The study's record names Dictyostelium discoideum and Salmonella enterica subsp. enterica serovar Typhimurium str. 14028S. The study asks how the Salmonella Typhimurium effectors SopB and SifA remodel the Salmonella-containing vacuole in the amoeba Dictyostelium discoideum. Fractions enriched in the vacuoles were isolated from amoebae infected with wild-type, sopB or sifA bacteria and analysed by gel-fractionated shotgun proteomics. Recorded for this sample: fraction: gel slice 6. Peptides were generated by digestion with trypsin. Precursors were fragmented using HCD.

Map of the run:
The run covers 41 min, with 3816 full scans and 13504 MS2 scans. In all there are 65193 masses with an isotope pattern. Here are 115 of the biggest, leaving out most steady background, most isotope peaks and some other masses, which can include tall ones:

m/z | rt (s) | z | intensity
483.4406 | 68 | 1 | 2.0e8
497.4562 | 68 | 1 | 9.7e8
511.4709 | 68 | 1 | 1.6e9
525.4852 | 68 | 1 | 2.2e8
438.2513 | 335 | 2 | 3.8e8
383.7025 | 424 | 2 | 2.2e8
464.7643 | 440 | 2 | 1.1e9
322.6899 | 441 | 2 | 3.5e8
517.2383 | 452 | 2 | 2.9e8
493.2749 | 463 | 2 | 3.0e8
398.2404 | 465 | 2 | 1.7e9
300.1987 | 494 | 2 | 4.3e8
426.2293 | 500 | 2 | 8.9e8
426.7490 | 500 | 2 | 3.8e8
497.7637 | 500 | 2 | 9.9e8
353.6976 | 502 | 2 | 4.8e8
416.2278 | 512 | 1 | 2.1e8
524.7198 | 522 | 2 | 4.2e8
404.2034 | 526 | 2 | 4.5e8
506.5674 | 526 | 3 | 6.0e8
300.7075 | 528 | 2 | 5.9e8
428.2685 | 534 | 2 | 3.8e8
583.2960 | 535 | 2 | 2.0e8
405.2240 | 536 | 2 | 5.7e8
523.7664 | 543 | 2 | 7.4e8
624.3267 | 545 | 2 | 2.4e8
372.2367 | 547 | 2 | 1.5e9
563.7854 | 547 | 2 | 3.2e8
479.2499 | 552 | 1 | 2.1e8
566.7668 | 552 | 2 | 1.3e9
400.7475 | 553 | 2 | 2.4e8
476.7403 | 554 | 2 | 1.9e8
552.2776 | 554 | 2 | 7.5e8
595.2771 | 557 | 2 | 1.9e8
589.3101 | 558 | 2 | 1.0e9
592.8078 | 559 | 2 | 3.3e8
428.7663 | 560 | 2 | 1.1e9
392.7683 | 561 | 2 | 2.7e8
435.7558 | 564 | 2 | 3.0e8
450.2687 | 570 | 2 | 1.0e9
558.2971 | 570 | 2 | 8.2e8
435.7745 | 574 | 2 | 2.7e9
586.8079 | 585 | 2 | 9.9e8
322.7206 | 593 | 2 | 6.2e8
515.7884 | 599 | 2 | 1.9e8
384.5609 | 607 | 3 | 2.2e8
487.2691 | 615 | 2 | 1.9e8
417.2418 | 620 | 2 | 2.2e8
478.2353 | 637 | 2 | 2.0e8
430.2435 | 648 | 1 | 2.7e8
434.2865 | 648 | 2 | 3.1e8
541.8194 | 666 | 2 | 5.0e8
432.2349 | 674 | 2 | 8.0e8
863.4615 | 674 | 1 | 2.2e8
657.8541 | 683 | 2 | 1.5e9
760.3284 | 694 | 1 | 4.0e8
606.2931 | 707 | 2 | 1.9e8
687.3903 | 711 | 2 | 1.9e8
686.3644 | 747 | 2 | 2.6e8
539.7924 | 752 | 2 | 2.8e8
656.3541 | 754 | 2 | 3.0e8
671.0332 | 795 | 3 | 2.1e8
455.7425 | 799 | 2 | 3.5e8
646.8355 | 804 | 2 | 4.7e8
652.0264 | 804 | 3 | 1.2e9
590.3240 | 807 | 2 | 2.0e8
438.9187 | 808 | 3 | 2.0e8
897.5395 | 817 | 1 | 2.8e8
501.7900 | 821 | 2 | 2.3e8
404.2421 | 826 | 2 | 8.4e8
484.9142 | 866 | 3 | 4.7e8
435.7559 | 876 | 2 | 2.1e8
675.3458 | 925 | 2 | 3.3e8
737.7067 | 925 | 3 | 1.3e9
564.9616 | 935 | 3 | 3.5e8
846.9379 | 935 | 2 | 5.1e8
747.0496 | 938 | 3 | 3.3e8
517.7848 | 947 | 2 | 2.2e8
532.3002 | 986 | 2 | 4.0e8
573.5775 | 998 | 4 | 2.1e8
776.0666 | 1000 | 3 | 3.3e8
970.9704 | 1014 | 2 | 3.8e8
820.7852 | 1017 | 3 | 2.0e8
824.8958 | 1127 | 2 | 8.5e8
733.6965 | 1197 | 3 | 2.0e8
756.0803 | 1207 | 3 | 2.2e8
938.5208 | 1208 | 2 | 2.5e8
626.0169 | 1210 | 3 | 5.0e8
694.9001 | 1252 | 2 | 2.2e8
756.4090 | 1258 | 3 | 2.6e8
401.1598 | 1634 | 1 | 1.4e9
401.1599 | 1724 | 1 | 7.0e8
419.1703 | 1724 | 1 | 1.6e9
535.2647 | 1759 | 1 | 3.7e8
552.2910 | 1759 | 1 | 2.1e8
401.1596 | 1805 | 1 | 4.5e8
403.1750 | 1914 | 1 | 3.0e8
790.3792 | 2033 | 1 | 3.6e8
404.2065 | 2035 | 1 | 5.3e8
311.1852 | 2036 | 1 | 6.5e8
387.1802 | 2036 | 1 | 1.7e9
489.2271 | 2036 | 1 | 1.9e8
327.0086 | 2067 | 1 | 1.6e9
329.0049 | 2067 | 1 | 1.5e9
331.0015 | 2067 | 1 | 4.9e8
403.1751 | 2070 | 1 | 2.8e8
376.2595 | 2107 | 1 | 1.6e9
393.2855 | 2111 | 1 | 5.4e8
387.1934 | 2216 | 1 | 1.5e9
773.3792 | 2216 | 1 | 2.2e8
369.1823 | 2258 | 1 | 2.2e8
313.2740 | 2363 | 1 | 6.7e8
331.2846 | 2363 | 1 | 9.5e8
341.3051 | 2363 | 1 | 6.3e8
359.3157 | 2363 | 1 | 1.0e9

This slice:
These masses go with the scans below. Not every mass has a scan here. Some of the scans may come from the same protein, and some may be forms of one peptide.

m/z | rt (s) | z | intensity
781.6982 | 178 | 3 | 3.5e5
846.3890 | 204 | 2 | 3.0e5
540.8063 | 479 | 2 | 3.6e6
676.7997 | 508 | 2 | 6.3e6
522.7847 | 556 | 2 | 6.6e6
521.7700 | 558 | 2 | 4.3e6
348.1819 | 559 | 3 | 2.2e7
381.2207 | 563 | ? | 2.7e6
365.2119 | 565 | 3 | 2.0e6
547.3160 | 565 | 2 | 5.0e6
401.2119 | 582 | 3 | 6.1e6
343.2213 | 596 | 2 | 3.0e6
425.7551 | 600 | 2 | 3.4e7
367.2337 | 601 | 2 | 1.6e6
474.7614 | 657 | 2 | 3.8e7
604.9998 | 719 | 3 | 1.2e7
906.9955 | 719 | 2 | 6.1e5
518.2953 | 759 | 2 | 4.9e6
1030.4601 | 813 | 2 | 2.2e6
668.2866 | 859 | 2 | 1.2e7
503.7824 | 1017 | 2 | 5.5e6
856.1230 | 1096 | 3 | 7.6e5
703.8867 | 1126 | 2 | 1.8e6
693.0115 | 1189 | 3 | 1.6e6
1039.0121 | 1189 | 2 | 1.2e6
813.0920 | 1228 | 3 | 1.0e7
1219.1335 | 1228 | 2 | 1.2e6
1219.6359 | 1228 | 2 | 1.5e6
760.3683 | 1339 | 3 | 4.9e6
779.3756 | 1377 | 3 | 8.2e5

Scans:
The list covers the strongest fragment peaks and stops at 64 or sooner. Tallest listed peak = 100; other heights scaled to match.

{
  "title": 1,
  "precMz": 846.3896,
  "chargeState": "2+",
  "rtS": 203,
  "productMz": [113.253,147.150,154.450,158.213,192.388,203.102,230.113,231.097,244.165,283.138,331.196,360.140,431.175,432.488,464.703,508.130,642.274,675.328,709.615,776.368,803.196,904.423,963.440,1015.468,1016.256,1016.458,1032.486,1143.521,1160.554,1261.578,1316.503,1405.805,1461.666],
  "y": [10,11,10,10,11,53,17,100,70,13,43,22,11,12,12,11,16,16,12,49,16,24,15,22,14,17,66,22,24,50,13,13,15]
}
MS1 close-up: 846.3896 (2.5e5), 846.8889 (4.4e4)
Fragment ions: 244.165 (y2), 331.196 (y3), 675.328 (y6), 776.368 (y7), 904.423 (y8), 1032.486 (y9), 1160.554 (y10), 1261.578 (y11), 1461.666 (y13), 231.097 (b2), 360.140 (b3), 431.175 (b4), 1015.468 (y9-NH3), 1143.521 (y10-NH3), 642.274 (b6-H2O), 203.102 (a2), 230.113 (internal-TQ)
Suggested sequence: TEEATQQQTSQESPK
Match probability: 99%
Protein: Uncharacterized protein (DDB_G0292568, Q54D27)

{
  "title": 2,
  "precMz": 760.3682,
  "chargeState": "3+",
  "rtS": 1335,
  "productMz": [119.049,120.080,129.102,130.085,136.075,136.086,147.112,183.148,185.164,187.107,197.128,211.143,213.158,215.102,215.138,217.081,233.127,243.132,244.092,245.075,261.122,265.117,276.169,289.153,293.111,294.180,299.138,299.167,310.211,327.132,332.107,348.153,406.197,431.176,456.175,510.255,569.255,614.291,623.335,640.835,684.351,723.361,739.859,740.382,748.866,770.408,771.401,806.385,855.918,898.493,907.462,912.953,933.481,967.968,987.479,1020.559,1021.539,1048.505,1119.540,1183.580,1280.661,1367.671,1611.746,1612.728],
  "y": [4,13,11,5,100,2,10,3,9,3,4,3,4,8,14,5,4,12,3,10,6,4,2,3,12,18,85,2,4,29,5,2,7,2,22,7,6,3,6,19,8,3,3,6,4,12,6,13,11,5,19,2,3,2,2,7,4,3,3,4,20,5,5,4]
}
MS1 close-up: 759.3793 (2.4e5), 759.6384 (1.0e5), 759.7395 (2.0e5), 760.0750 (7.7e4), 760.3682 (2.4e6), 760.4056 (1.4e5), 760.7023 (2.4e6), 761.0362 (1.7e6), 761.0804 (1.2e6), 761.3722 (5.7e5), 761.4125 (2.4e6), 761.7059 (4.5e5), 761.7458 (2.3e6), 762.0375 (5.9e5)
Fragment ions: 147.112 (y1), 294.180 (y2), 510.255 (y4), 623.335 (y5), 770.408 (y6), 907.462 (y7), 1280.661 (y10), 640.835 (y10++), 684.351 (y11++), 748.866 (y12++), 1611.746 (y13), 806.385 (y13++), 855.918 (y14++), 327.132 (b2), 456.175 (b3), 569.255 (b4), 129.102 (y1-H2O), 130.085 (y1-NH3), 276.169 (y2-H2O), 406.197 (y3-NH3), 739.859 (y12-H2O++), 967.968 (y16-H2O++), 299.138 (a2), 185.164 (internal-LV-CO), 187.107 (internal-VD-CO), 213.158 (internal-LV), 215.102 (internal-VD), 215.138 (internal-EL-CO), 217.081 (internal-ES), 233.127 (internal-PY-CO), 243.132 (internal-EL), 245.075 (internal-DE), 261.122 (internal-PY), 265.117 (internal-YE-CO), 293.111 (internal-YE), 332.107 (internal-DES), 348.153 (internal-SPY), 431.176 (internal-VDES), 120.080 (imm(F)), 136.075 (imm(Y))
Suggested sequence: YYELVDESPYIHFLSEFK
Match probability: 99%
Protein: Coronin-A (corA, P27133)

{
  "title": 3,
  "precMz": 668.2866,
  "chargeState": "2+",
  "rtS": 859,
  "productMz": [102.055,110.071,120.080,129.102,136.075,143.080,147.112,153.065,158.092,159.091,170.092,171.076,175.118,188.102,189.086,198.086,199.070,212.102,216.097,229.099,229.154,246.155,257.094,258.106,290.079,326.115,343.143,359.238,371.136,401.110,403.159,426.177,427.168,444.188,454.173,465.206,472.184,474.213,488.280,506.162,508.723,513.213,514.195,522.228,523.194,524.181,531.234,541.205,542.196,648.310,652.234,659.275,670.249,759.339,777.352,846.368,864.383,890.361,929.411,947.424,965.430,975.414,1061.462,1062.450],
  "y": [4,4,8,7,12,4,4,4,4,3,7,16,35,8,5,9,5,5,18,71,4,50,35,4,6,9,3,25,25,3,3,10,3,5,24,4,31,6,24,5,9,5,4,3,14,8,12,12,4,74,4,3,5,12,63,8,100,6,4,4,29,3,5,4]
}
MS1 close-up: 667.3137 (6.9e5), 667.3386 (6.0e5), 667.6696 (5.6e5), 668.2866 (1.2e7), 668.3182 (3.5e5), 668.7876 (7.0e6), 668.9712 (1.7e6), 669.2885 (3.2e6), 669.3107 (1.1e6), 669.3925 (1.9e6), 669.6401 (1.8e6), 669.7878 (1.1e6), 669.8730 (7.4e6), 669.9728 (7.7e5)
Fragment ions: 175.118 (y1), 246.155 (y2), 359.238 (y3), 488.280 (y4), 648.310 (y5), 777.352 (y6), 864.383 (y7), 965.430 (y8), 257.094 (b2), 371.136 (b3), 472.184 (b4), 158.092 (y1-NH3), 759.339 (y6-H2O), 846.368 (y7-H2O), 947.424 (y8-H2O), 474.213 (y8-H2O++), 1061.462 (y9-H2O), 1062.450 (y9-NH3), 531.234 (y9-H2O++), 454.173 (b4-H2O), 541.205 (b5-H2O), 670.249 (b6-H2O), 229.099 (a2), 343.143 (a3), 444.188 (a4), 659.275 (precursor-H2O++), 171.076 (internal-TS-H2O), 188.102 (internal-NT-CO), 189.086 (internal-TS), 198.086 (internal-NT-H2O), 216.097 (internal-NT), 290.079 (internal-EC(+57.02)), 403.159 (internal-C(+57.02)EI), 102.055 (imm(E))
Suggested sequence: C(+39.99)LNTSEC(+57.02)EIAR
Match probability: 75%
Protein: Coronin-A (corA, P27133), if the peptide is right

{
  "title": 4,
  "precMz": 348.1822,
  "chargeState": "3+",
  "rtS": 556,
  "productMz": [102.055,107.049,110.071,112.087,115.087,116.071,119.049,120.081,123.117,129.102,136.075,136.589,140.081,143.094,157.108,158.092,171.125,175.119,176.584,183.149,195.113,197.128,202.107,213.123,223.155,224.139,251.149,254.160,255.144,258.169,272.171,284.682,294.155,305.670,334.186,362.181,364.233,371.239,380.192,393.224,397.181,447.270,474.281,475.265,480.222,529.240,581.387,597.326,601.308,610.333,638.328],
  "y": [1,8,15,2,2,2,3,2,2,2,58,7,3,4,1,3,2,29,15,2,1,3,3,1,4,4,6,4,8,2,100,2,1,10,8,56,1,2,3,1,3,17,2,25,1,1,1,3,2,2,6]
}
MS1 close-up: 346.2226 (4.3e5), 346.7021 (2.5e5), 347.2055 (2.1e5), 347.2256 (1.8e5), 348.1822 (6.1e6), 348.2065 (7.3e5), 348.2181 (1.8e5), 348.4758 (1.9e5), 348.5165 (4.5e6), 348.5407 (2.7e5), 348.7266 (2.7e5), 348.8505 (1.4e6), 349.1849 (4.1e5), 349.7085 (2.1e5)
Fragment ions: 175.119 (y1), 272.171 (y2), 136.589 (y2++), 380.192 (b3), 157.108 (y1-H2O), 158.092 (y1-NH3), 254.160 (y2-H2O), 255.144 (y2-NH3), 362.181 (b3-H2O), 475.265 (b4-H2O), 638.328 (b5-H2O), 102.055 (a1), 223.155 (internal-LH-CO), 251.149 (internal-LH), 364.233 (internal-LHI), 529.240 (internal-HIYD), 110.071 (imm(H)), 112.087 (imm(R-NH3)), 136.075 (imm(Y))
Suggested sequence: ELHIYDPR
Match probability: 70%
Protein: Coronin-A (corA, P27133), if the peptide is right

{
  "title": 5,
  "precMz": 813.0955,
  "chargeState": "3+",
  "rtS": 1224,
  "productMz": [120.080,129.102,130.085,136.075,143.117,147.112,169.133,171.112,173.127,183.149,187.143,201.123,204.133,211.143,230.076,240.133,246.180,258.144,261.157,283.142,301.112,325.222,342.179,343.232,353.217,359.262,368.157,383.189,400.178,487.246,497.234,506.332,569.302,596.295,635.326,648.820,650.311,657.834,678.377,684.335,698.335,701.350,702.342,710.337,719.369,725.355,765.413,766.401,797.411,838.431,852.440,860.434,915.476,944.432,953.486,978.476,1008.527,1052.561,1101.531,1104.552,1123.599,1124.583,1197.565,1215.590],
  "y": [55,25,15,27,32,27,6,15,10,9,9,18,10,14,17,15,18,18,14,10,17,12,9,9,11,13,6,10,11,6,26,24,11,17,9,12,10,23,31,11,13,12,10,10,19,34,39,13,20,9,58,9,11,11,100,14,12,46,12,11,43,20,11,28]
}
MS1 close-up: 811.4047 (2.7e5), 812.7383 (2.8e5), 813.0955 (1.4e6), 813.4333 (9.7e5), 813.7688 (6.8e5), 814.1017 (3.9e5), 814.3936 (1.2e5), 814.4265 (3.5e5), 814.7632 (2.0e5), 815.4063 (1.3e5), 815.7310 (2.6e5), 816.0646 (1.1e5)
Fragment ions: 147.112 (y1), 246.180 (y2), 359.262 (y3), 506.332 (y4), 678.377 (y6), 765.413 (y7), 852.440 (y8), 953.486 (y9), 1052.561 (y10), 1123.599 (y11), 258.144 (b3), 719.369 (b7), 915.476 (b9), 1215.590 (b12), 130.085 (y1-NH3), 240.133 (b3-H2O), 353.217 (b4-H2O), 701.350 (b7-H2O), 702.342 (b7-NH3), 129.102 (a2), 143.117 (internal-VA-CO), 171.112 (internal-VA), 173.127 (internal-IS-CO), 201.123 (internal-IS), 230.076 (internal-DN), 261.157 (internal-FL), 301.112 (internal-ADN), 383.189 (internal-PVAD), 400.178 (internal-VADN), 497.234 (internal-PVADN), 120.080 (imm(F))
Suggested sequence: VGTISFNPVADNVAVTSSGDFLVK
Match probability: 99%
Protein: Coronin-A (corA, P27133)

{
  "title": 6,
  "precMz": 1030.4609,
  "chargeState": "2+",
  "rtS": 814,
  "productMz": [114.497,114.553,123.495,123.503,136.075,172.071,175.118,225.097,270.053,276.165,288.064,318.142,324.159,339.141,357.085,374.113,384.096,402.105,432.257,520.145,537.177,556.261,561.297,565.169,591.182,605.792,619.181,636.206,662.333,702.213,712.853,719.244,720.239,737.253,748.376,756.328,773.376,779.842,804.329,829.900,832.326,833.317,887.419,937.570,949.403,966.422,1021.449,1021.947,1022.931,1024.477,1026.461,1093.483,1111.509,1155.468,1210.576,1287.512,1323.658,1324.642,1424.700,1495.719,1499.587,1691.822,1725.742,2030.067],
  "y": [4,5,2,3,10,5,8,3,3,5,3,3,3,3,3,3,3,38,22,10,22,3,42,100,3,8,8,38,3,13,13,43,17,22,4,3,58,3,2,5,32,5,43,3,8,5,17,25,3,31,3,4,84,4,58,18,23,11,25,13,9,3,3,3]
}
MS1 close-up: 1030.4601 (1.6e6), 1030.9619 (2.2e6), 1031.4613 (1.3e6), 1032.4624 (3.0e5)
Fragment ions: 175.118 (y1), 276.165 (y2), 432.257 (y4), 561.297 (y5), 773.376 (y7), 887.419 (y8), 1024.477 (y9), 1111.509 (y10), 556.261 (y10++), 1210.576 (y11), 605.792 (y11++), 1323.658 (y12), 662.333 (y12++), 1424.700 (y13), 712.853 (y13++), 748.376 (y14++), 829.900 (y15++), 288.064 (b3), 402.105 (b4), 565.169 (b5), 636.206 (b6), 737.253 (b7), 949.403 (b9), 270.053 (b3-H2O), 384.096 (b4-H2O), 619.181 (b6-NH3), 719.244 (b7-H2O), 832.326 (b8-H2O), 833.317 (b8-NH3), 374.113 (a4), 537.177 (a5), 1021.449 (precursor-H2O++), 1021.947 (precursor-NH3++), 172.071 (internal-GN), 225.097 (internal-SH), 339.141 (internal-SHN), 136.075 (imm(Y))
Suggested sequence: C(+39.99)SGNYATIVSHNPDEGVTR
Match probability: 70%
Protein: Large ribosomal subunit protein uL2 (rpl8, P13023), if the peptide is right

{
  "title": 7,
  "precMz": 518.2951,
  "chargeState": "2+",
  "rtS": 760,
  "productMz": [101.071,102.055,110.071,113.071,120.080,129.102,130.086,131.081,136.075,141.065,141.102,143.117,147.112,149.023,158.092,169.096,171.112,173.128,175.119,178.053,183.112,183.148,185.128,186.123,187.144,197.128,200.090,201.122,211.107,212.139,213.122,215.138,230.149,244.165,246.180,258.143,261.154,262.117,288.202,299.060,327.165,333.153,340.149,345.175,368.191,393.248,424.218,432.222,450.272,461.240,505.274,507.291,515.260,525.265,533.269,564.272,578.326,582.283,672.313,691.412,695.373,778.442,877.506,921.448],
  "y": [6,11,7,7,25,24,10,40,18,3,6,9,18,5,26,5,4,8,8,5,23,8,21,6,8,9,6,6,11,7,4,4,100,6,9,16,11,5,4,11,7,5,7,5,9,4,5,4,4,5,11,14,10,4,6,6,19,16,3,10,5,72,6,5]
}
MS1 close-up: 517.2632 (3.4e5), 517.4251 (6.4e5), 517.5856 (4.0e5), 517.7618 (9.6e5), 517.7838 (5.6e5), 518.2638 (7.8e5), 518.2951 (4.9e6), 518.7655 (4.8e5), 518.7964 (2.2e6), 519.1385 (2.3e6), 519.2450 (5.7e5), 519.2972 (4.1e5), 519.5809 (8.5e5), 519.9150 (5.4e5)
Fragment ions: 147.112 (y1), 246.180 (y2), 393.248 (y3), 450.272 (y4), 507.291 (y5), 578.326 (y6), 691.412 (y7), 778.442 (y8), 877.506 (y9), 258.143 (b2), 345.175 (b3), 129.102 (y1-H2O), 130.086 (y1-NH3), 327.165 (b3-H2O), 131.081 (a1), 230.149 (a2), 173.128 (internal-SL-CO), 183.112 (internal-SL-H2O), 185.128 (internal-LA), 201.122 (internal-SL), 262.117 (internal-GGF), 333.153 (internal-AGGF), 120.080 (imm(F))
Suggested sequence: (+57.02)-TVSLAGGFVK
Match probability: 80%
Protein: Coronin-A (corA, P27133), if the peptide is right

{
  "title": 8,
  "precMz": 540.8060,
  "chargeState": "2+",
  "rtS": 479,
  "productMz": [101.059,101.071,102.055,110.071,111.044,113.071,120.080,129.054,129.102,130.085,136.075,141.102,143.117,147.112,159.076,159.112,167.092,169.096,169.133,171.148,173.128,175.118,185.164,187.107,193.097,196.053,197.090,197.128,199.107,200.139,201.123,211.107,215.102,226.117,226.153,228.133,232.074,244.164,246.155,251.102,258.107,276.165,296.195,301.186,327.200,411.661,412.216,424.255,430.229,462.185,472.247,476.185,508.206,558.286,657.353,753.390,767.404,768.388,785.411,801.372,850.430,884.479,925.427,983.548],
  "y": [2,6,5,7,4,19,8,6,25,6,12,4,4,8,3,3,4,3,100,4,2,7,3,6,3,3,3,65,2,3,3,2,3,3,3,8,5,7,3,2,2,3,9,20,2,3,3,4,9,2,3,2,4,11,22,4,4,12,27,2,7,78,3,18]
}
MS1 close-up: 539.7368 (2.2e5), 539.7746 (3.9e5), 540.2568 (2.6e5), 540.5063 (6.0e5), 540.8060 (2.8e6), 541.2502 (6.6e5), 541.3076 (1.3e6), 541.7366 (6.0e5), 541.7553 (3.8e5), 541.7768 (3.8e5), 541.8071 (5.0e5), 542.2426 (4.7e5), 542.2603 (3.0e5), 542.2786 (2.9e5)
Fragment ions: 147.112 (y1), 244.164 (y2), 301.186 (y3), 430.229 (y4), 558.286 (y5), 657.353 (y6), 785.411 (y7), 884.479 (y8), 983.548 (y9), 197.128 (b2), 296.195 (b3), 424.255 (b4), 129.102 (y1-H2O), 130.085 (y1-NH3), 226.153 (y2-H2O), 412.216 (y4-H2O), 767.404 (y7-H2O), 768.388 (y7-NH3), 169.133 (a2), 200.139 (internal-VQ-CO), 228.133 (internal-VQ), 258.107 (internal-QE), 327.200 (internal-VVQ), 101.071 (imm(Q)), 102.055 (imm(E))
Suggested sequence: PVVQVQEGPK
Match probability: 99%
Protein: Coronin-A (corA, P27133)

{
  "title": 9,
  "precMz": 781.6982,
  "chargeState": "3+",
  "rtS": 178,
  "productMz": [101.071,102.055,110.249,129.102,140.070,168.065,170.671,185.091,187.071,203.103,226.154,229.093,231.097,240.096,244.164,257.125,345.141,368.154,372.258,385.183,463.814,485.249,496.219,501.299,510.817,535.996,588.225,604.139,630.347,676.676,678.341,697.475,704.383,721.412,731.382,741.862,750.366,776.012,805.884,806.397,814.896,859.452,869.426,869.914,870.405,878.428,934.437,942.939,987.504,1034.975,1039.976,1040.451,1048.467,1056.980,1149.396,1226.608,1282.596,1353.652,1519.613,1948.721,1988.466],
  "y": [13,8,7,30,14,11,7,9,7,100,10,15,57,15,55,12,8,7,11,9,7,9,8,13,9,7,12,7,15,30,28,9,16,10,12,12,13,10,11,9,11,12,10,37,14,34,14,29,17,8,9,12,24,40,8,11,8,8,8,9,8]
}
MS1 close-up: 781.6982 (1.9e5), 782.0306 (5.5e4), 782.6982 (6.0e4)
Fragment ions: 244.164 (y2), 372.258 (y3), 501.299 (y4), 630.347 (y5), 731.382 (y6), 859.452 (y7), 987.504 (y8), 750.366 (y12++), 878.428 (y14++), 942.939 (y15++), 1056.980 (y17++), 231.097 (b2), 345.141 (b3), 588.225 (b5), 129.102 (y1-H2O), 226.154 (y2-H2O), 485.249 (y8-H2O++), 1226.608 (y10-NH3), 1353.652 (y11-H2O), 741.862 (y12-NH3++), 805.884 (y13-NH3++), 869.426 (y14-H2O++), 869.914 (y14-NH3++), 934.437 (y15-NH3++), 1048.467 (y17-NH3++), 203.103 (a2), 776.012 (precursor-NH3+++), 229.093 (internal-NN), 257.125 (internal-QQ), 385.183 (internal-QQQ), 101.071 (imm(Q)), 102.055 (imm(E))
Suggested sequence: TENNEQQQQQQQQTEEKPK
Match probability: 99%
Protein: Uncharacterized protein (DDB_G0292568, Q54D27)

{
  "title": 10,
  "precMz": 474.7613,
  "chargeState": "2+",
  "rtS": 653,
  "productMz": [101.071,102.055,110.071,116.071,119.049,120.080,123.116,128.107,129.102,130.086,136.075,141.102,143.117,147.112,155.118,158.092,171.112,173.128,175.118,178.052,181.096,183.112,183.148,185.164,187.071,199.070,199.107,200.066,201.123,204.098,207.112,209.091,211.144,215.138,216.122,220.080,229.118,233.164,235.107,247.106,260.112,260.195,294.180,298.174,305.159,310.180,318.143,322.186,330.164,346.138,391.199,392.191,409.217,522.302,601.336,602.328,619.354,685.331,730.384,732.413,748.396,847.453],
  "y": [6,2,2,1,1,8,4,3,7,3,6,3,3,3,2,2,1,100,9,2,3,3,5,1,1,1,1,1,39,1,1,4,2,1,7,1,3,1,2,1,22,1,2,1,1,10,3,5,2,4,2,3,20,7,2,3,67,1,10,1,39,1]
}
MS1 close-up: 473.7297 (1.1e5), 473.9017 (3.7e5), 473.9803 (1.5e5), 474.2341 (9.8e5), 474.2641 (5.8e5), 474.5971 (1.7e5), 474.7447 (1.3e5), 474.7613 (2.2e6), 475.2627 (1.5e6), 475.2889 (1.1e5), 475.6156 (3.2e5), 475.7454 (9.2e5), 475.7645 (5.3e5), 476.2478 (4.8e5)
Fragment ions: 175.118 (y1), 322.186 (y2), 409.217 (y3), 522.302 (y4), 619.354 (y5), 310.180 (y5++), 748.396 (y6), 201.123 (b2), 330.164 (b3), 158.092 (y1-NH3), 305.159 (y2-NH3), 392.191 (y3-NH3), 602.328 (y5-NH3), 730.384 (y6-H2O), 183.112 (b2-H2O), 173.128 (a2), 183.148 (internal-PI-CO), 207.112 (internal-SF-CO), 211.144 (internal-PI), 229.118 (internal-VE), 235.107 (internal-SF), 298.174 (internal-PIS), 102.055 (imm(E)), 120.080 (imm(F))
Suggested sequence: TVEPISFR
Match probability: 99%
Protein: Coronin-A (corA, P27133)

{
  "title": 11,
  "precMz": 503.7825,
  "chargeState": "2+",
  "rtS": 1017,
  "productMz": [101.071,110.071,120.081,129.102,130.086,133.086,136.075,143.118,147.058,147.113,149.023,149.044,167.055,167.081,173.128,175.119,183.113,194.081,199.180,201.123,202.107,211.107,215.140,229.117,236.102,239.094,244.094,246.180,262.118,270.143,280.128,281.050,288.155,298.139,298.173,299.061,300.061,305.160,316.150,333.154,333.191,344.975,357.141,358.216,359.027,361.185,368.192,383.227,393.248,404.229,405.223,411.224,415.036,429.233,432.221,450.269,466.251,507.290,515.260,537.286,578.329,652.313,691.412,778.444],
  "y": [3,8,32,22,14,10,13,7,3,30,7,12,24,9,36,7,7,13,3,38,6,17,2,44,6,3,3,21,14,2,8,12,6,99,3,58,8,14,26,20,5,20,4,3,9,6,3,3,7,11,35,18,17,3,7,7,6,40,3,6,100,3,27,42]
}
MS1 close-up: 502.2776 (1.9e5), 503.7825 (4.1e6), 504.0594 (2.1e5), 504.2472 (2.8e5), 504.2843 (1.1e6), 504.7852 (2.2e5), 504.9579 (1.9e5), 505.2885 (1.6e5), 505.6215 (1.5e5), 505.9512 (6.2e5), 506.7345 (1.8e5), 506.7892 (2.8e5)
Fragment ions: 147.113 (y1), 246.180 (y2), 393.248 (y3), 450.269 (y4), 507.290 (y5), 578.329 (y6), 691.412 (y7), 778.444 (y8), 229.117 (b2), 316.150 (b3), 429.233 (b4), 129.102 (y1-H2O), 130.086 (y1-NH3), 211.107 (b2-H2O), 298.139 (b3-H2O), 411.224 (b4-H2O), 201.123 (a2), 288.155 (a3), 262.118 (internal-GGF), 333.154 (internal-AGGF), 361.185 (internal-GGFV), 120.081 (imm(F))
Suggested sequence: (+27.99)-TVSLAGGFVK
Match probability: 85%
Competing matches: T(+27.99)VSLAGGFVK (confidence 5%)
Localization is not certain.
Protein: Coronin-A (corA, P27133)

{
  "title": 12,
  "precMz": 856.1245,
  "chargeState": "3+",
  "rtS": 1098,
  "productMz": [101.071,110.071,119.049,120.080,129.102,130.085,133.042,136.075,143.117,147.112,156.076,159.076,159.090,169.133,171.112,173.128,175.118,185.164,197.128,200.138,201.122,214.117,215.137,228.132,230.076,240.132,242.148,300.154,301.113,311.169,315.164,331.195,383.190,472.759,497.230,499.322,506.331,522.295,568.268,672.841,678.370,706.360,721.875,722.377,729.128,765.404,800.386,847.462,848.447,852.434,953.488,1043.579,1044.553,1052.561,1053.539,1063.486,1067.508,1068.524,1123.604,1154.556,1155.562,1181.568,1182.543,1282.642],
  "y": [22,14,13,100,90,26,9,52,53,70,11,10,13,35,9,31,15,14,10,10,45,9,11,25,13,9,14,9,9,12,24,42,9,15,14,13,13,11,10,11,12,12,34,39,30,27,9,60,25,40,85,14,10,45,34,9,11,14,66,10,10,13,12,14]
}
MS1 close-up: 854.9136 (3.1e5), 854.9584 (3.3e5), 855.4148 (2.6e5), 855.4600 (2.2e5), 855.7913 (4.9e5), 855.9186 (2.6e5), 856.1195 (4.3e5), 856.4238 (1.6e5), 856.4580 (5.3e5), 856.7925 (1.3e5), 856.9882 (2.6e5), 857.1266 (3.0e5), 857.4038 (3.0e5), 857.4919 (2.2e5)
Fragment ions: 147.112 (y1), 506.331 (y4), 678.370 (y6), 765.404 (y7), 852.434 (y8), 953.488 (y9), 1052.561 (y10), 1123.604 (y11), 499.322 (b5), 847.462 (b8), 472.759 (b9++), 1043.579 (b10), 522.295 (b10++), 721.875 (b14++), 129.102 (y1-H2O), 130.085 (y1-NH3), 848.447 (b17-H2O++), 143.117 (internal-VA-CO), 159.076 (internal-GT), 169.133 (internal-PV-CO), 171.112 (internal-VA), 173.128 (internal-IS-CO), 197.128 (internal-PV), 201.122 (internal-IS), 214.117 (internal-NV), 215.137 (internal-TI), 230.076 (internal-DN), 301.113 (internal-ADN), 311.169 (internal-NPV), 383.190 (internal-PVAD), 497.230 (internal-PVADN), 120.080 (imm(F)), 722.377 (b14++ M+1)
Suggested sequence: KVGTISFNPVADNVAVTSSGDFLVK selected as M+1
Match probability: 98%
Protein: Coronin-A (corA, P27133)

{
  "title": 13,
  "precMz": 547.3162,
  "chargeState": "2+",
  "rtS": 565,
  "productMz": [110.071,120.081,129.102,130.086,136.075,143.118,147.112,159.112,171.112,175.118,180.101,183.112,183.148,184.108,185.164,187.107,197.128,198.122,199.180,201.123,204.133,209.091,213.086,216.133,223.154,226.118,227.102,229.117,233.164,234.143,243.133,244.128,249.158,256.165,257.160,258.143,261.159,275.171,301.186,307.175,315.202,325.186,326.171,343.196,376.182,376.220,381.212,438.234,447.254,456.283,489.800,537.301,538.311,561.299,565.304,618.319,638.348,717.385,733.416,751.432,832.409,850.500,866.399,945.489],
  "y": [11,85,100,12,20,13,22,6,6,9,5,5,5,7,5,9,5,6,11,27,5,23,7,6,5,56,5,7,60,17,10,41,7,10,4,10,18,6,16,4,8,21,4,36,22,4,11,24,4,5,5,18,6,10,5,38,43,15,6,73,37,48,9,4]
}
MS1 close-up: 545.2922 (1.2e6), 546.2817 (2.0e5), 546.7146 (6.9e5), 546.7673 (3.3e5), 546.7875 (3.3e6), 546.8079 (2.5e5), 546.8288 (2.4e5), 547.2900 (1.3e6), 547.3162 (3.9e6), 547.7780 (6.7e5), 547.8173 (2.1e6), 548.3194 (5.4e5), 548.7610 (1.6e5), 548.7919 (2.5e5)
Fragment ions: 147.112 (y1), 234.143 (y2), 381.212 (y3), 438.234 (y4), 537.301 (y5), 638.348 (y6), 751.432 (y7), 376.220 (y7++), 850.500 (y8), 489.800 (y9++), 244.128 (b2), 343.196 (b3), 456.283 (b4), 129.102 (y1-H2O), 130.086 (y1-NH3), 733.416 (y7-H2O), 226.118 (b2-H2O), 227.102 (b2-NH3), 325.186 (b3-H2O), 326.171 (b3-NH3), 216.133 (a2), 315.202 (a3), 538.311 (precursor-H2O++), 183.112 (internal-TV-H2O), 201.123 (internal-TV), 258.143 (internal-TVG), 120.081 (imm(F))
Suggested sequence: DKVITVGFSK
Match probability: 99%
Protein: Coronin-A (corA, P27133)

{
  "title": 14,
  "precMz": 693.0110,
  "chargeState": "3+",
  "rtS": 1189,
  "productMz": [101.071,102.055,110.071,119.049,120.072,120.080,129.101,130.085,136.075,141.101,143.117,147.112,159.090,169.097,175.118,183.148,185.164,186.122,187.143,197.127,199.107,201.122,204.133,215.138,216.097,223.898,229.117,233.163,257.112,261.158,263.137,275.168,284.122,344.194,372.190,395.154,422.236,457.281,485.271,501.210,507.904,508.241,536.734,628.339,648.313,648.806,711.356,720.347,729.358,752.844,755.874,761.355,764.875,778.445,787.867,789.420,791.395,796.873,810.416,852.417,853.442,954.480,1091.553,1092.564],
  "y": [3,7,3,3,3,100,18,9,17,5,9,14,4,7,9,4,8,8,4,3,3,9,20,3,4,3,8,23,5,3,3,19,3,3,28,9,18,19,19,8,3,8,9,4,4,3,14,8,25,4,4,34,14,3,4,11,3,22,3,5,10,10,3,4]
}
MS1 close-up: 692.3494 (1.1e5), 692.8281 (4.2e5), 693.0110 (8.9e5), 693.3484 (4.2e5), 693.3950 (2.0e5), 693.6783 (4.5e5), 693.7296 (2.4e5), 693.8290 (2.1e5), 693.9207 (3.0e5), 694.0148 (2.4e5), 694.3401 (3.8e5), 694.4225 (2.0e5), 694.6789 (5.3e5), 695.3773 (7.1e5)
Fragment ions: 147.112 (y1), 204.133 (y2), 275.168 (y3), 422.236 (y4), 261.158 (y5++), 853.442 (y8), 1091.553 (y10), 648.313 (y12++), 761.355 (y14++), 796.873 (y15++), 372.190 (b3), 485.271 (b4), 129.101 (y1-H2O), 130.085 (y1-NH3), 186.122 (y2-H2O), 729.358 (y14-CH4SO++), 752.844 (y14-NH3++), 764.875 (y15-CH4SO++), 787.867 (y15-H2O++), 197.127 (a2), 344.194 (a3), 141.101 (internal-AP-CO), 169.097 (internal-AP), 284.122 (internal-PEG), 101.071 (imm(Q)), 102.055 (imm(E)), 110.071 (imm(H)), 120.080 (imm(F)), 1092.564 (y10 M+1)
Suggested sequence: (-17.03)-QLFIAPEGM(+15.99)HTGQFVFAGK
Match probability: 99%
Protein: Large ribosomal subunit protein uL2 (rpl8, P13023)

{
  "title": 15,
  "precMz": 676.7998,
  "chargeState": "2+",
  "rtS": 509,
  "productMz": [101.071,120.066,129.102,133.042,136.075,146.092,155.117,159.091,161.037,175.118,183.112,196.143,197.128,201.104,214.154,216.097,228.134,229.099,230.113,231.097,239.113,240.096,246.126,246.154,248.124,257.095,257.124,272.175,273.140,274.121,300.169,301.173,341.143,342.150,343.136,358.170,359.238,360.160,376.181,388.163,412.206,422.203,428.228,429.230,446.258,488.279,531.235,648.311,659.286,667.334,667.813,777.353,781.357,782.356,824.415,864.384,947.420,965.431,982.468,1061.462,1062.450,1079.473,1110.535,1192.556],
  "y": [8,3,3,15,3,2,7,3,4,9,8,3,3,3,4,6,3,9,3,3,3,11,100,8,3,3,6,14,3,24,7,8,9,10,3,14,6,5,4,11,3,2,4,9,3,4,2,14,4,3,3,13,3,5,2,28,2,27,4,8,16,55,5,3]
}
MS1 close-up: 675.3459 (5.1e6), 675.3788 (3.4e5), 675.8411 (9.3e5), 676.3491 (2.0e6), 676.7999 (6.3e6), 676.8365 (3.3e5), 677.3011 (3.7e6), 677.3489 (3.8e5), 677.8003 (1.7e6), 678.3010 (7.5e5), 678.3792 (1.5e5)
Fragment ions: 175.118 (y1), 246.154 (y2), 359.238 (y3), 488.279 (y4), 648.311 (y5), 777.353 (y6), 864.384 (y7), 965.431 (y8), 1079.473 (y9), 1192.556 (y10), 274.121 (b2), 388.163 (b3), 947.420 (y8-H2O), 1061.462 (y9-H2O), 1062.450 (y9-NH3), 531.235 (y9-H2O++), 133.042 (a1), 246.126 (a2), 216.097 (internal-NT), 228.134 (internal-LN)
Suggested sequence: C(+57.02)LNTSEC(+57.02)EIAR
Match probability: 99%
Protein: Coronin-A (corA, P27133)

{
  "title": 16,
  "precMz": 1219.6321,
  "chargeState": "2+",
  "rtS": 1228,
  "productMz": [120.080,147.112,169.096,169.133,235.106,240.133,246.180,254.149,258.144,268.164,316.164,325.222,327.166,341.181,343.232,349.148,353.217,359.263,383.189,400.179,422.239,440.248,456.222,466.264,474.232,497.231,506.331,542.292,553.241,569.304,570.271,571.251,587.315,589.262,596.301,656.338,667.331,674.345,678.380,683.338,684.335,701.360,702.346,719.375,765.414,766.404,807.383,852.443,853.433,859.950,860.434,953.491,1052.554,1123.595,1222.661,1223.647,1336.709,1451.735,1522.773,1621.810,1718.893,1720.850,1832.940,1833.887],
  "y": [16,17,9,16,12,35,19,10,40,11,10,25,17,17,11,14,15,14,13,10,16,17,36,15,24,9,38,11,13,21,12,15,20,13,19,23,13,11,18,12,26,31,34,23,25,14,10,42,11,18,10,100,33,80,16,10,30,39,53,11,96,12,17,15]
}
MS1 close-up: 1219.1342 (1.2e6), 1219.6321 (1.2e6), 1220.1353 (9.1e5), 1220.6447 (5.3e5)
Fragment ions: 147.112 (y1), 246.180 (y2), 359.263 (y3), 506.331 (y4), 678.380 (y6), 765.414 (y7), 852.443 (y8), 953.491 (y9), 1052.554 (y10), 1123.595 (y11), 1222.661 (y12), 1336.709 (y13), 1451.735 (y14), 1522.773 (y15), 1718.893 (y17), 859.950 (y17++), 1832.940 (y18), 258.144 (b3), 719.375 (b7), 240.133 (b3-H2O), 353.217 (b4-H2O), 440.248 (b5-H2O), 587.315 (b6-H2O), 701.360 (b7-H2O), 702.346 (b7-NH3), 235.106 (internal-SF), 268.164 (internal-PVA), 349.148 (internal-SFN), 383.189 (internal-PVAD), 400.179 (internal-VADN), 497.231 (internal-PVADN), 596.301 (internal-PVADNV), 120.080 (imm(F))
Suggested sequence: VGTISFNPVADNVAVTSSGDFLVK selected as M+1
Match probability: 99%
Protein: Coronin-A (corA, P27133)

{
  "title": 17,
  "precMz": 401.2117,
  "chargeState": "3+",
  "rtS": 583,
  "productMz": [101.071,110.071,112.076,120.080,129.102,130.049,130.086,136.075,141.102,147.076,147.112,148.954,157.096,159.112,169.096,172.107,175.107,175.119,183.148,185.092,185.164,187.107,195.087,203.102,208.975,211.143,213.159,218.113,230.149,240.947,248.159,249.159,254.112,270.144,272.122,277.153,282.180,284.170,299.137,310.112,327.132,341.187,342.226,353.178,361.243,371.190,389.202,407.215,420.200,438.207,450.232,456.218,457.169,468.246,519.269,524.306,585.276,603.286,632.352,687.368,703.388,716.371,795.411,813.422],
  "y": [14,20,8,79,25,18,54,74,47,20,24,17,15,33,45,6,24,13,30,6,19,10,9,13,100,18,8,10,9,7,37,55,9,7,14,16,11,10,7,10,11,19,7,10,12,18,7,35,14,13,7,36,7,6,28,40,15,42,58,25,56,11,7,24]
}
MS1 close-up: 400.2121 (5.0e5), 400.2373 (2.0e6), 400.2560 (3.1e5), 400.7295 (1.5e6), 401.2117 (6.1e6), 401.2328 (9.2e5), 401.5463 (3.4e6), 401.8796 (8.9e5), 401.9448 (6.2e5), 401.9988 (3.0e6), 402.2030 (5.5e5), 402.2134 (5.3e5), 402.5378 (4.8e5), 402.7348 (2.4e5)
Fragment ions: 147.112 (y1), 284.170 (y2), 456.218 (y4), 603.286 (y5), 716.371 (y6), 813.422 (y7), 407.215 (y7++), 203.102 (b2), 389.202 (b4), 129.102 (y1-H2O), 130.086 (y1-NH3), 438.207 (y4-H2O), 185.092 (b2-H2O), 272.122 (b3-H2O), 371.190 (b4-H2O), 468.246 (b5-H2O), 175.107 (a2), 310.112 (internal-N(+0.98)GH), 110.071 (imm(H)), 120.080 (imm(F))
Suggested sequence: TTSVPLFN(+0.98)GHK
Match probability: 99%
Protein: Coronin-A (corA, P27133)

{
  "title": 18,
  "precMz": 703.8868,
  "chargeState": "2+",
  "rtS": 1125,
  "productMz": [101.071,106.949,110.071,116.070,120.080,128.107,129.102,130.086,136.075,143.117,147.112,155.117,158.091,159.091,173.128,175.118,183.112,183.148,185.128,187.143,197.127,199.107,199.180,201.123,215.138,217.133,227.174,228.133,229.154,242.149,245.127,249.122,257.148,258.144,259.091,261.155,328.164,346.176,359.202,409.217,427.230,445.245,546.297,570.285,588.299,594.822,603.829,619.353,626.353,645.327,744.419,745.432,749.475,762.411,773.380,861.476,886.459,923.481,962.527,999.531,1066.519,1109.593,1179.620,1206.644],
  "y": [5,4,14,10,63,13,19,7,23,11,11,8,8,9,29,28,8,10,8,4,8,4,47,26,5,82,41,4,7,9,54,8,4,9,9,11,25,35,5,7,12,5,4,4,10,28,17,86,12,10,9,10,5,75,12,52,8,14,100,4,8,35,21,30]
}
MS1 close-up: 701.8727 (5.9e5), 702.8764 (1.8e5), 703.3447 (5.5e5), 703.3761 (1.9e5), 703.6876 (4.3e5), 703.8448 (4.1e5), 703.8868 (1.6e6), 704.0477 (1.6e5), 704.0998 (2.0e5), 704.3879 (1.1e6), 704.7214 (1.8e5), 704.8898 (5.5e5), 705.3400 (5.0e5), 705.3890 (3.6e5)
Relative to scan 10, this peptide measures about 458.25 Da heavier. Recurring here: that scan's y1, y3 and y5. Shifted by that mass: scan 10's y6 to 1206.644 (y10 here).
Fragment ions: 175.118 (y1), 409.217 (y3), 619.353 (y5), 762.411 (y6), 861.476 (y7), 962.527 (y8), 1109.593 (y9), 1206.644 (y10), 603.829 (y10++), 201.123 (b2), 445.245 (b4), 546.297 (b5), 158.091 (y1-NH3), 594.822 (y10-H2O++), 183.112 (b2-H2O), 427.230 (b4-H2O), 173.128 (a2), 199.107 (internal-TP), 217.133 (internal-PF-CO), 245.127 (internal-PF), 249.122 (internal-FT), 328.164 (internal-TPF-H2O), 346.176 (internal-TPF), 588.299 (internal-PFTVE(+14.02)), 120.080 (imm(F))
Suggested sequence: VTPFTVE(+14.02)PISFR
Match probability: 90%
Protein: Coronin-A (corA, P27133)

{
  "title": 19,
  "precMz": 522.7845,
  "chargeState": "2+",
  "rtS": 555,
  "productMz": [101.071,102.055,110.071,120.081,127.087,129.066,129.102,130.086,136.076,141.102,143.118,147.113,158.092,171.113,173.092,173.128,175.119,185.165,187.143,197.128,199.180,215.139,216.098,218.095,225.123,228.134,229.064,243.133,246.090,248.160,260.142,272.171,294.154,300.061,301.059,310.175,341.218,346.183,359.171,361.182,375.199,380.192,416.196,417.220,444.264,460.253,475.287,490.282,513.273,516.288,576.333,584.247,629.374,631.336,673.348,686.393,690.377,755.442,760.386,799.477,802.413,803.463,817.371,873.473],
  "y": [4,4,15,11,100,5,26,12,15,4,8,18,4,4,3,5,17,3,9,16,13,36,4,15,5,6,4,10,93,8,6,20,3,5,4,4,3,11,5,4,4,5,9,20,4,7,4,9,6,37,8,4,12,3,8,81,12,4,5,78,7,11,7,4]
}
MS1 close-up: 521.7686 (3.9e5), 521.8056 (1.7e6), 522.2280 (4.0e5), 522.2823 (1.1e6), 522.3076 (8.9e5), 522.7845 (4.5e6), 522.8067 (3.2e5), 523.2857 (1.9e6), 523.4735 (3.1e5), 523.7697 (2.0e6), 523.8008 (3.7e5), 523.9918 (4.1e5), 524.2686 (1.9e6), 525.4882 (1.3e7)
Fragment ions: 175.119 (y1), 346.183 (y4), 417.220 (y5), 516.288 (y6), 629.374 (y7), 686.393 (y8), 799.477 (y9), 246.090 (b2), 359.171 (b3), 416.196 (b4), 158.092 (y1-NH3), 218.095 (a2), 101.071 (internal-AG-CO), 129.066 (internal-AG), 143.118 (internal-IG-CO), 171.113 (internal-IG), 228.134 (internal-VAG), 341.218 (internal-GIVA)
Suggested sequence: (+43.01)-AMIGIVAGGGR
Match probability: 75%
Protein: Large ribosomal subunit protein uL2 (rpl8, P13023), if the peptide is right

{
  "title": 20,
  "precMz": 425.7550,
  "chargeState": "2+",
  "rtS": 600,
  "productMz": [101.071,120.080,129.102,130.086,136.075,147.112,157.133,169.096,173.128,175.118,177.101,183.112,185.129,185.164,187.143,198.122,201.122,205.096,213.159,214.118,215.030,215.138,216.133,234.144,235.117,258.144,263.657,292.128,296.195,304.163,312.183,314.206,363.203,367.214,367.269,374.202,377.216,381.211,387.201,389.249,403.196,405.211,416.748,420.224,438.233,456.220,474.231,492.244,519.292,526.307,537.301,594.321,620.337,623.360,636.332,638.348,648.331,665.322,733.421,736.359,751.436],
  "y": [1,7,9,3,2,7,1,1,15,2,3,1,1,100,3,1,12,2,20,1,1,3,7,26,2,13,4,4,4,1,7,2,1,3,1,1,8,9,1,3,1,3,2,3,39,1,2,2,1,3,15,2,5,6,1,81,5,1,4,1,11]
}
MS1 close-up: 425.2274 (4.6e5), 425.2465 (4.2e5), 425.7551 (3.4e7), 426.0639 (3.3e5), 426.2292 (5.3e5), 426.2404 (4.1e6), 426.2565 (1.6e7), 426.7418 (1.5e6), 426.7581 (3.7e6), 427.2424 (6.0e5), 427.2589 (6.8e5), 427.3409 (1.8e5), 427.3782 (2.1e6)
Relative to scan 13, the neutral mass is about 243.12 Da lighter. The peaks in common include that scan's y1, y2, y3, y4, y5, y6 and y7. Shifted by that mass: that scan's b4 to 213.159 (b2 here).
Fragment ions: 147.112 (y1), 234.144 (y2), 381.211 (y3), 438.233 (y4), 537.301 (y5), 638.348 (y6), 751.436 (y7), 213.159 (b2), 314.206 (b3), 129.102 (y1-H2O), 130.086 (y1-NH3), 216.133 (y2-H2O), 363.203 (y3-H2O), 420.224 (y4-H2O), 519.292 (y5-H2O), 620.337 (y6-H2O), 733.421 (y7-H2O), 367.214 (y7-H2O++), 296.195 (b3-H2O), 185.164 (a2), 416.748 (precursor-H2O++), 173.128 (internal-TV-CO), 177.101 (internal-GF-CO), 183.112 (internal-TV-H2O), 187.143 (internal-IT-CO), 201.122 (internal-TV), 205.096 (internal-GF), 215.138 (internal-IT), 258.144 (internal-TVG), 292.128 (internal-GFS), 304.163 (internal-VGF), 405.211 (internal-TVGF), 120.080 (imm(F))
Suggested sequence: VITVGFSK
Match probability: 99%
Protein: Coronin-A (corA, P27133)

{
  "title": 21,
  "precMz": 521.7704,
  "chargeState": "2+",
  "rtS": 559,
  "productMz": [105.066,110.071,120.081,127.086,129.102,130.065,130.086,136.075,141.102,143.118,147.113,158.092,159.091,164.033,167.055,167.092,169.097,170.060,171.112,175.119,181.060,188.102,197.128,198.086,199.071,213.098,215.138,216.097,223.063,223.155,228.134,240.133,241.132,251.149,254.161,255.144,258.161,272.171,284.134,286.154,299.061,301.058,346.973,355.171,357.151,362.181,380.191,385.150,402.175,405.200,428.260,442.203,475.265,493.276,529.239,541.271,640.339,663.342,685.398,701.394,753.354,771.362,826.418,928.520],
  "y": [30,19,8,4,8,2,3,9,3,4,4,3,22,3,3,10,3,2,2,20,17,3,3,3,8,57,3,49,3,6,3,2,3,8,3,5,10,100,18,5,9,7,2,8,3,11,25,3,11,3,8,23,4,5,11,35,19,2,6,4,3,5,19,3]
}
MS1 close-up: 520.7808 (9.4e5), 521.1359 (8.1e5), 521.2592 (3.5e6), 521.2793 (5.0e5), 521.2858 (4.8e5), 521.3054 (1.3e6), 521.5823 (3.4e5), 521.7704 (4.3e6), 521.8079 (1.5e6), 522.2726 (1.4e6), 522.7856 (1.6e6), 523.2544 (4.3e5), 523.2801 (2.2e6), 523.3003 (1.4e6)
Fragment ions: 175.119 (y1), 272.171 (y2), 663.342 (y5), 380.191 (b3), 493.276 (b4), 771.362 (b6), 158.092 (y1-NH3), 254.161 (y2-H2O), 255.144 (y2-NH3), 362.181 (b3-H2O), 475.265 (b4-H2O), 753.354 (b6-H2O), 215.138 (a2), 529.239 (internal-HIYD), 110.071 (imm(H)), 136.075 (imm(Y))
Suggested sequence: ELHIYDPR
Match probability: 95%
Protein: Coronin-A (corA, P27133)

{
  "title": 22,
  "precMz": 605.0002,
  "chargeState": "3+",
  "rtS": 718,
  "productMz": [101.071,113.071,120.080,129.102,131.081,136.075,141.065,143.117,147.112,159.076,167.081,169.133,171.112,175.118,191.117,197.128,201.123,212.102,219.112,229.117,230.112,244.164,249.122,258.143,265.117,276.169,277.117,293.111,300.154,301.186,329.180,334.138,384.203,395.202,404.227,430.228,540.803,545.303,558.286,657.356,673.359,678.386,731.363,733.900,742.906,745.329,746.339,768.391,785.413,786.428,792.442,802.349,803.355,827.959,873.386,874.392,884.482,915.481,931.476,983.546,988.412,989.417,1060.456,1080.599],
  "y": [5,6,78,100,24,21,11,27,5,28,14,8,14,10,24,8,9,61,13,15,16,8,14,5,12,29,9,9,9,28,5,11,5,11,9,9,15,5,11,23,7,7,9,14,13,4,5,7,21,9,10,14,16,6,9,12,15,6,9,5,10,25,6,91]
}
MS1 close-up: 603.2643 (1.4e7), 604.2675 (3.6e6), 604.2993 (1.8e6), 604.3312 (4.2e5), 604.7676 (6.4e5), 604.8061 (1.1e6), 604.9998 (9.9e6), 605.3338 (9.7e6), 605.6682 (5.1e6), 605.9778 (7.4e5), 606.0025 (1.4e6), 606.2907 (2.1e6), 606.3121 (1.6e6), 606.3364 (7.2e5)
Against scan 8, this peptide measures about 732.38 Da heavier. Recurring here: that scan's y2, y3, y4, y5, y6, y7, y8 and y9.
Fragment ions: 147.112 (y1), 244.164 (y2), 301.186 (y3), 430.228 (y4), 558.286 (y5), 657.356 (y6), 785.413 (y7), 884.482 (y8), 983.546 (y9), 1080.599 (y10), 540.803 (y10++), 678.386 (y12++), 742.906 (y13++), 792.442 (y14++), 827.959 (y15++), 159.076 (b2), 230.112 (b3), 329.180 (b4), 129.102 (y1-H2O), 768.391 (y7-NH3), 384.203 (y7-H2O++), 733.900 (y13-H2O++), 141.065 (b2-H2O), 212.102 (b3-H2O), 131.081 (a2), 143.117 (internal-AV-CO), 169.133 (internal-PV-CO), 171.112 (internal-AV), 197.128 (internal-PV), 201.123 (internal-VE-CO), 229.117 (internal-VE), 249.122 (internal-EF-CO), 258.143 (internal-SAV), 276.169 (internal-FK), 277.117 (internal-EF), 300.154 (internal-AVE), 101.071 (imm(Q)), 120.080 (imm(F))
Suggested sequence: ASAVEFKPVVQVQEGPK
Match probability: 99%
Protein: Coronin-A (corA, P27133)

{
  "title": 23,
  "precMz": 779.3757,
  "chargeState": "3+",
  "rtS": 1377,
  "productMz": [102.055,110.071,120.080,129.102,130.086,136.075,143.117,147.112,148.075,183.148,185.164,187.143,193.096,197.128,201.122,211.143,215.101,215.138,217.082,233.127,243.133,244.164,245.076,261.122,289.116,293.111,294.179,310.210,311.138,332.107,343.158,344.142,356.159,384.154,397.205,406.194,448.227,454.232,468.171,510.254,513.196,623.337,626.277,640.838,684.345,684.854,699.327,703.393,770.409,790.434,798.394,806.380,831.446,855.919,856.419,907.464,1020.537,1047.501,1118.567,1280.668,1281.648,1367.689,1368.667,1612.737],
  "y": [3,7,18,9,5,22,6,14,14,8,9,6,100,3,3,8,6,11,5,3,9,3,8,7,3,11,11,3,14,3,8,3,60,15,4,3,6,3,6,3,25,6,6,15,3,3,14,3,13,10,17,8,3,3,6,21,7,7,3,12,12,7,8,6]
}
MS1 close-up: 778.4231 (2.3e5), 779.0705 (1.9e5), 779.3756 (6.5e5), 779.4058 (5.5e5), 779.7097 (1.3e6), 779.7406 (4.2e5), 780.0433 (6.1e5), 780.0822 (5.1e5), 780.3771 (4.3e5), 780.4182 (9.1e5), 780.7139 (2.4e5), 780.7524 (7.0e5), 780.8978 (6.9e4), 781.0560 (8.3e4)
Against scan 2, this peptide measures about 57.02 Da heavier. Recurring here: that scan's y5, y6, y7, y10, y10++, y11++, y13++ and y14++. Shifted by that mass: that scan's b2 to 384.154, b3 to 513.196, b4 to 626.277.
Fragment ions: 147.112 (y1), 294.179 (y2), 510.254 (y4), 623.337 (y5), 770.409 (y6), 907.464 (y7), 454.232 (y7++), 1020.537 (y8), 1280.668 (y10), 640.838 (y10++), 1367.689 (y11), 684.345 (y11++), 806.380 (y13++), 855.919 (y14++), 384.154 (b2), 513.196 (b3), 626.277 (b4), 129.102 (y1-H2O), 130.086 (y1-NH3), 406.194 (y3-NH3), 193.096 (a1), 356.159 (a2), 201.122 (internal-LS), 215.101 (internal-VD), 215.138 (internal-EL-CO), 217.082 (internal-ES), 233.127 (internal-PY-CO), 243.133 (internal-EL), 245.076 (internal-DE), 261.122 (internal-PY), 293.111 (internal-YE), 332.107 (internal-DES), 344.142 (internal-VDE), 102.055 (imm(E)), 110.071 (imm(H)), 120.080 (imm(F)), 136.075 (imm(Y)), 856.419 (y14++ M+1)
Suggested sequence: (+57.02)-YYELVDESPYIHFLSEFK
Match probability: 70%
Protein: Coronin-A (corA, P27133), if the peptide is right

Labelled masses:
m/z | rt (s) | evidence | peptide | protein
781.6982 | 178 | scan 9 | TENNEQQQQQQQQTEEKPK | Uncharacterized protein (Q54D27)
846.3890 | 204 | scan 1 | TEEATQQQTSQESPK | Uncharacterized protein (Q54D27)
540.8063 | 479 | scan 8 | PVVQVQEGPK | corA
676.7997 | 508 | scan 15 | C(+57.02)LNTSEC(+57.02)EIAR | corA
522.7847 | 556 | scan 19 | (+43.01)-AMIGIVAGGGR (uncertain) | rpl8, if the peptide is right
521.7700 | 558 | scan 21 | ELHIYDPR | corA
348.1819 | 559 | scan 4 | ELHIYDPR (uncertain) | corA, if the peptide is right
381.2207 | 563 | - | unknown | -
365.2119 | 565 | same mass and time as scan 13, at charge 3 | DKVITVGFSK | corA
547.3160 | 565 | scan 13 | DKVITVGFSK | corA
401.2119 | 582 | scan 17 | TTSVPLFN(+0.98)GHK | corA
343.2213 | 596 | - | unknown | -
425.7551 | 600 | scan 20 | VITVGFSK | corA
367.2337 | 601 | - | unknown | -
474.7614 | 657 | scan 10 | TVEPISFR | corA
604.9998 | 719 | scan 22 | ASAVEFKPVVQVQEGPK | corA
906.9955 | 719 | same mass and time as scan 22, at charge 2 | ASAVEFKPVVQVQEGPK | corA
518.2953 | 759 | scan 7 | (+57.02)-TVSLAGGFVK (uncertain) | corA, if the peptide is right
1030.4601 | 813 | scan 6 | C(+39.99)SGNYATIVSHNPDEGVTR (uncertain) | rpl8, if the peptide is right
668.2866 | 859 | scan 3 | C(+39.99)LNTSEC(+57.02)EIAR (uncertain) | corA, if the peptide is right
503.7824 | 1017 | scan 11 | (+27.99)-TVSLAGGFVK (site uncertain) | corA
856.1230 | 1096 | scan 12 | KVGTISFNPVADNVAVTSSGDFLVK selected as M+1 | corA
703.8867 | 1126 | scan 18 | VTPFTVE(+14.02)PISFR | corA
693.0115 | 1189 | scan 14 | (-17.03)-QLFIAPEGM(+15.99)HTGQFVFAGK | rpl8
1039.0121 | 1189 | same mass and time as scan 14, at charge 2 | (-17.03)-QLFIAPEGM(+15.99)HTGQFVFAGK | rpl8
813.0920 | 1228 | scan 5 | VGTISFNPVADNVAVTSSGDFLVK | corA
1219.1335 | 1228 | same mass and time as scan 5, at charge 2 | VGTISFNPVADNVAVTSSGDFLVK | corA
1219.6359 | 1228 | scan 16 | VGTISFNPVADNVAVTSSGDFLVK selected as M+1 | corA
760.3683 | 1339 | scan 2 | YYELVDESPYIHFLSEFK | corA
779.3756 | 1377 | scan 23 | (+57.02)-YYELVDESPYIHFLSEFK (uncertain) | corA, if the peptide is right

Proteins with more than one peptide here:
- Scans 1 and 9: 2 peptides of Uncharacterized protein (DDB_G0292568, Q54D27). These scans cover residues 109-123 and 154-172 of its 347 residues.
- Scans 2, 5, 8, 10, 11, 12, 13, 15, 16, 17, 18, 20, 21 and 22: 13 peptides of Coronin-A (corA, P27133). These scans cover residues 69-79, 131-155, 226-235, 240-247, 288-305, 320-330, 334-345, 383-392 and 394-410 of its 445 residues. Scans 3, 4, 7 and 23 may belong here too.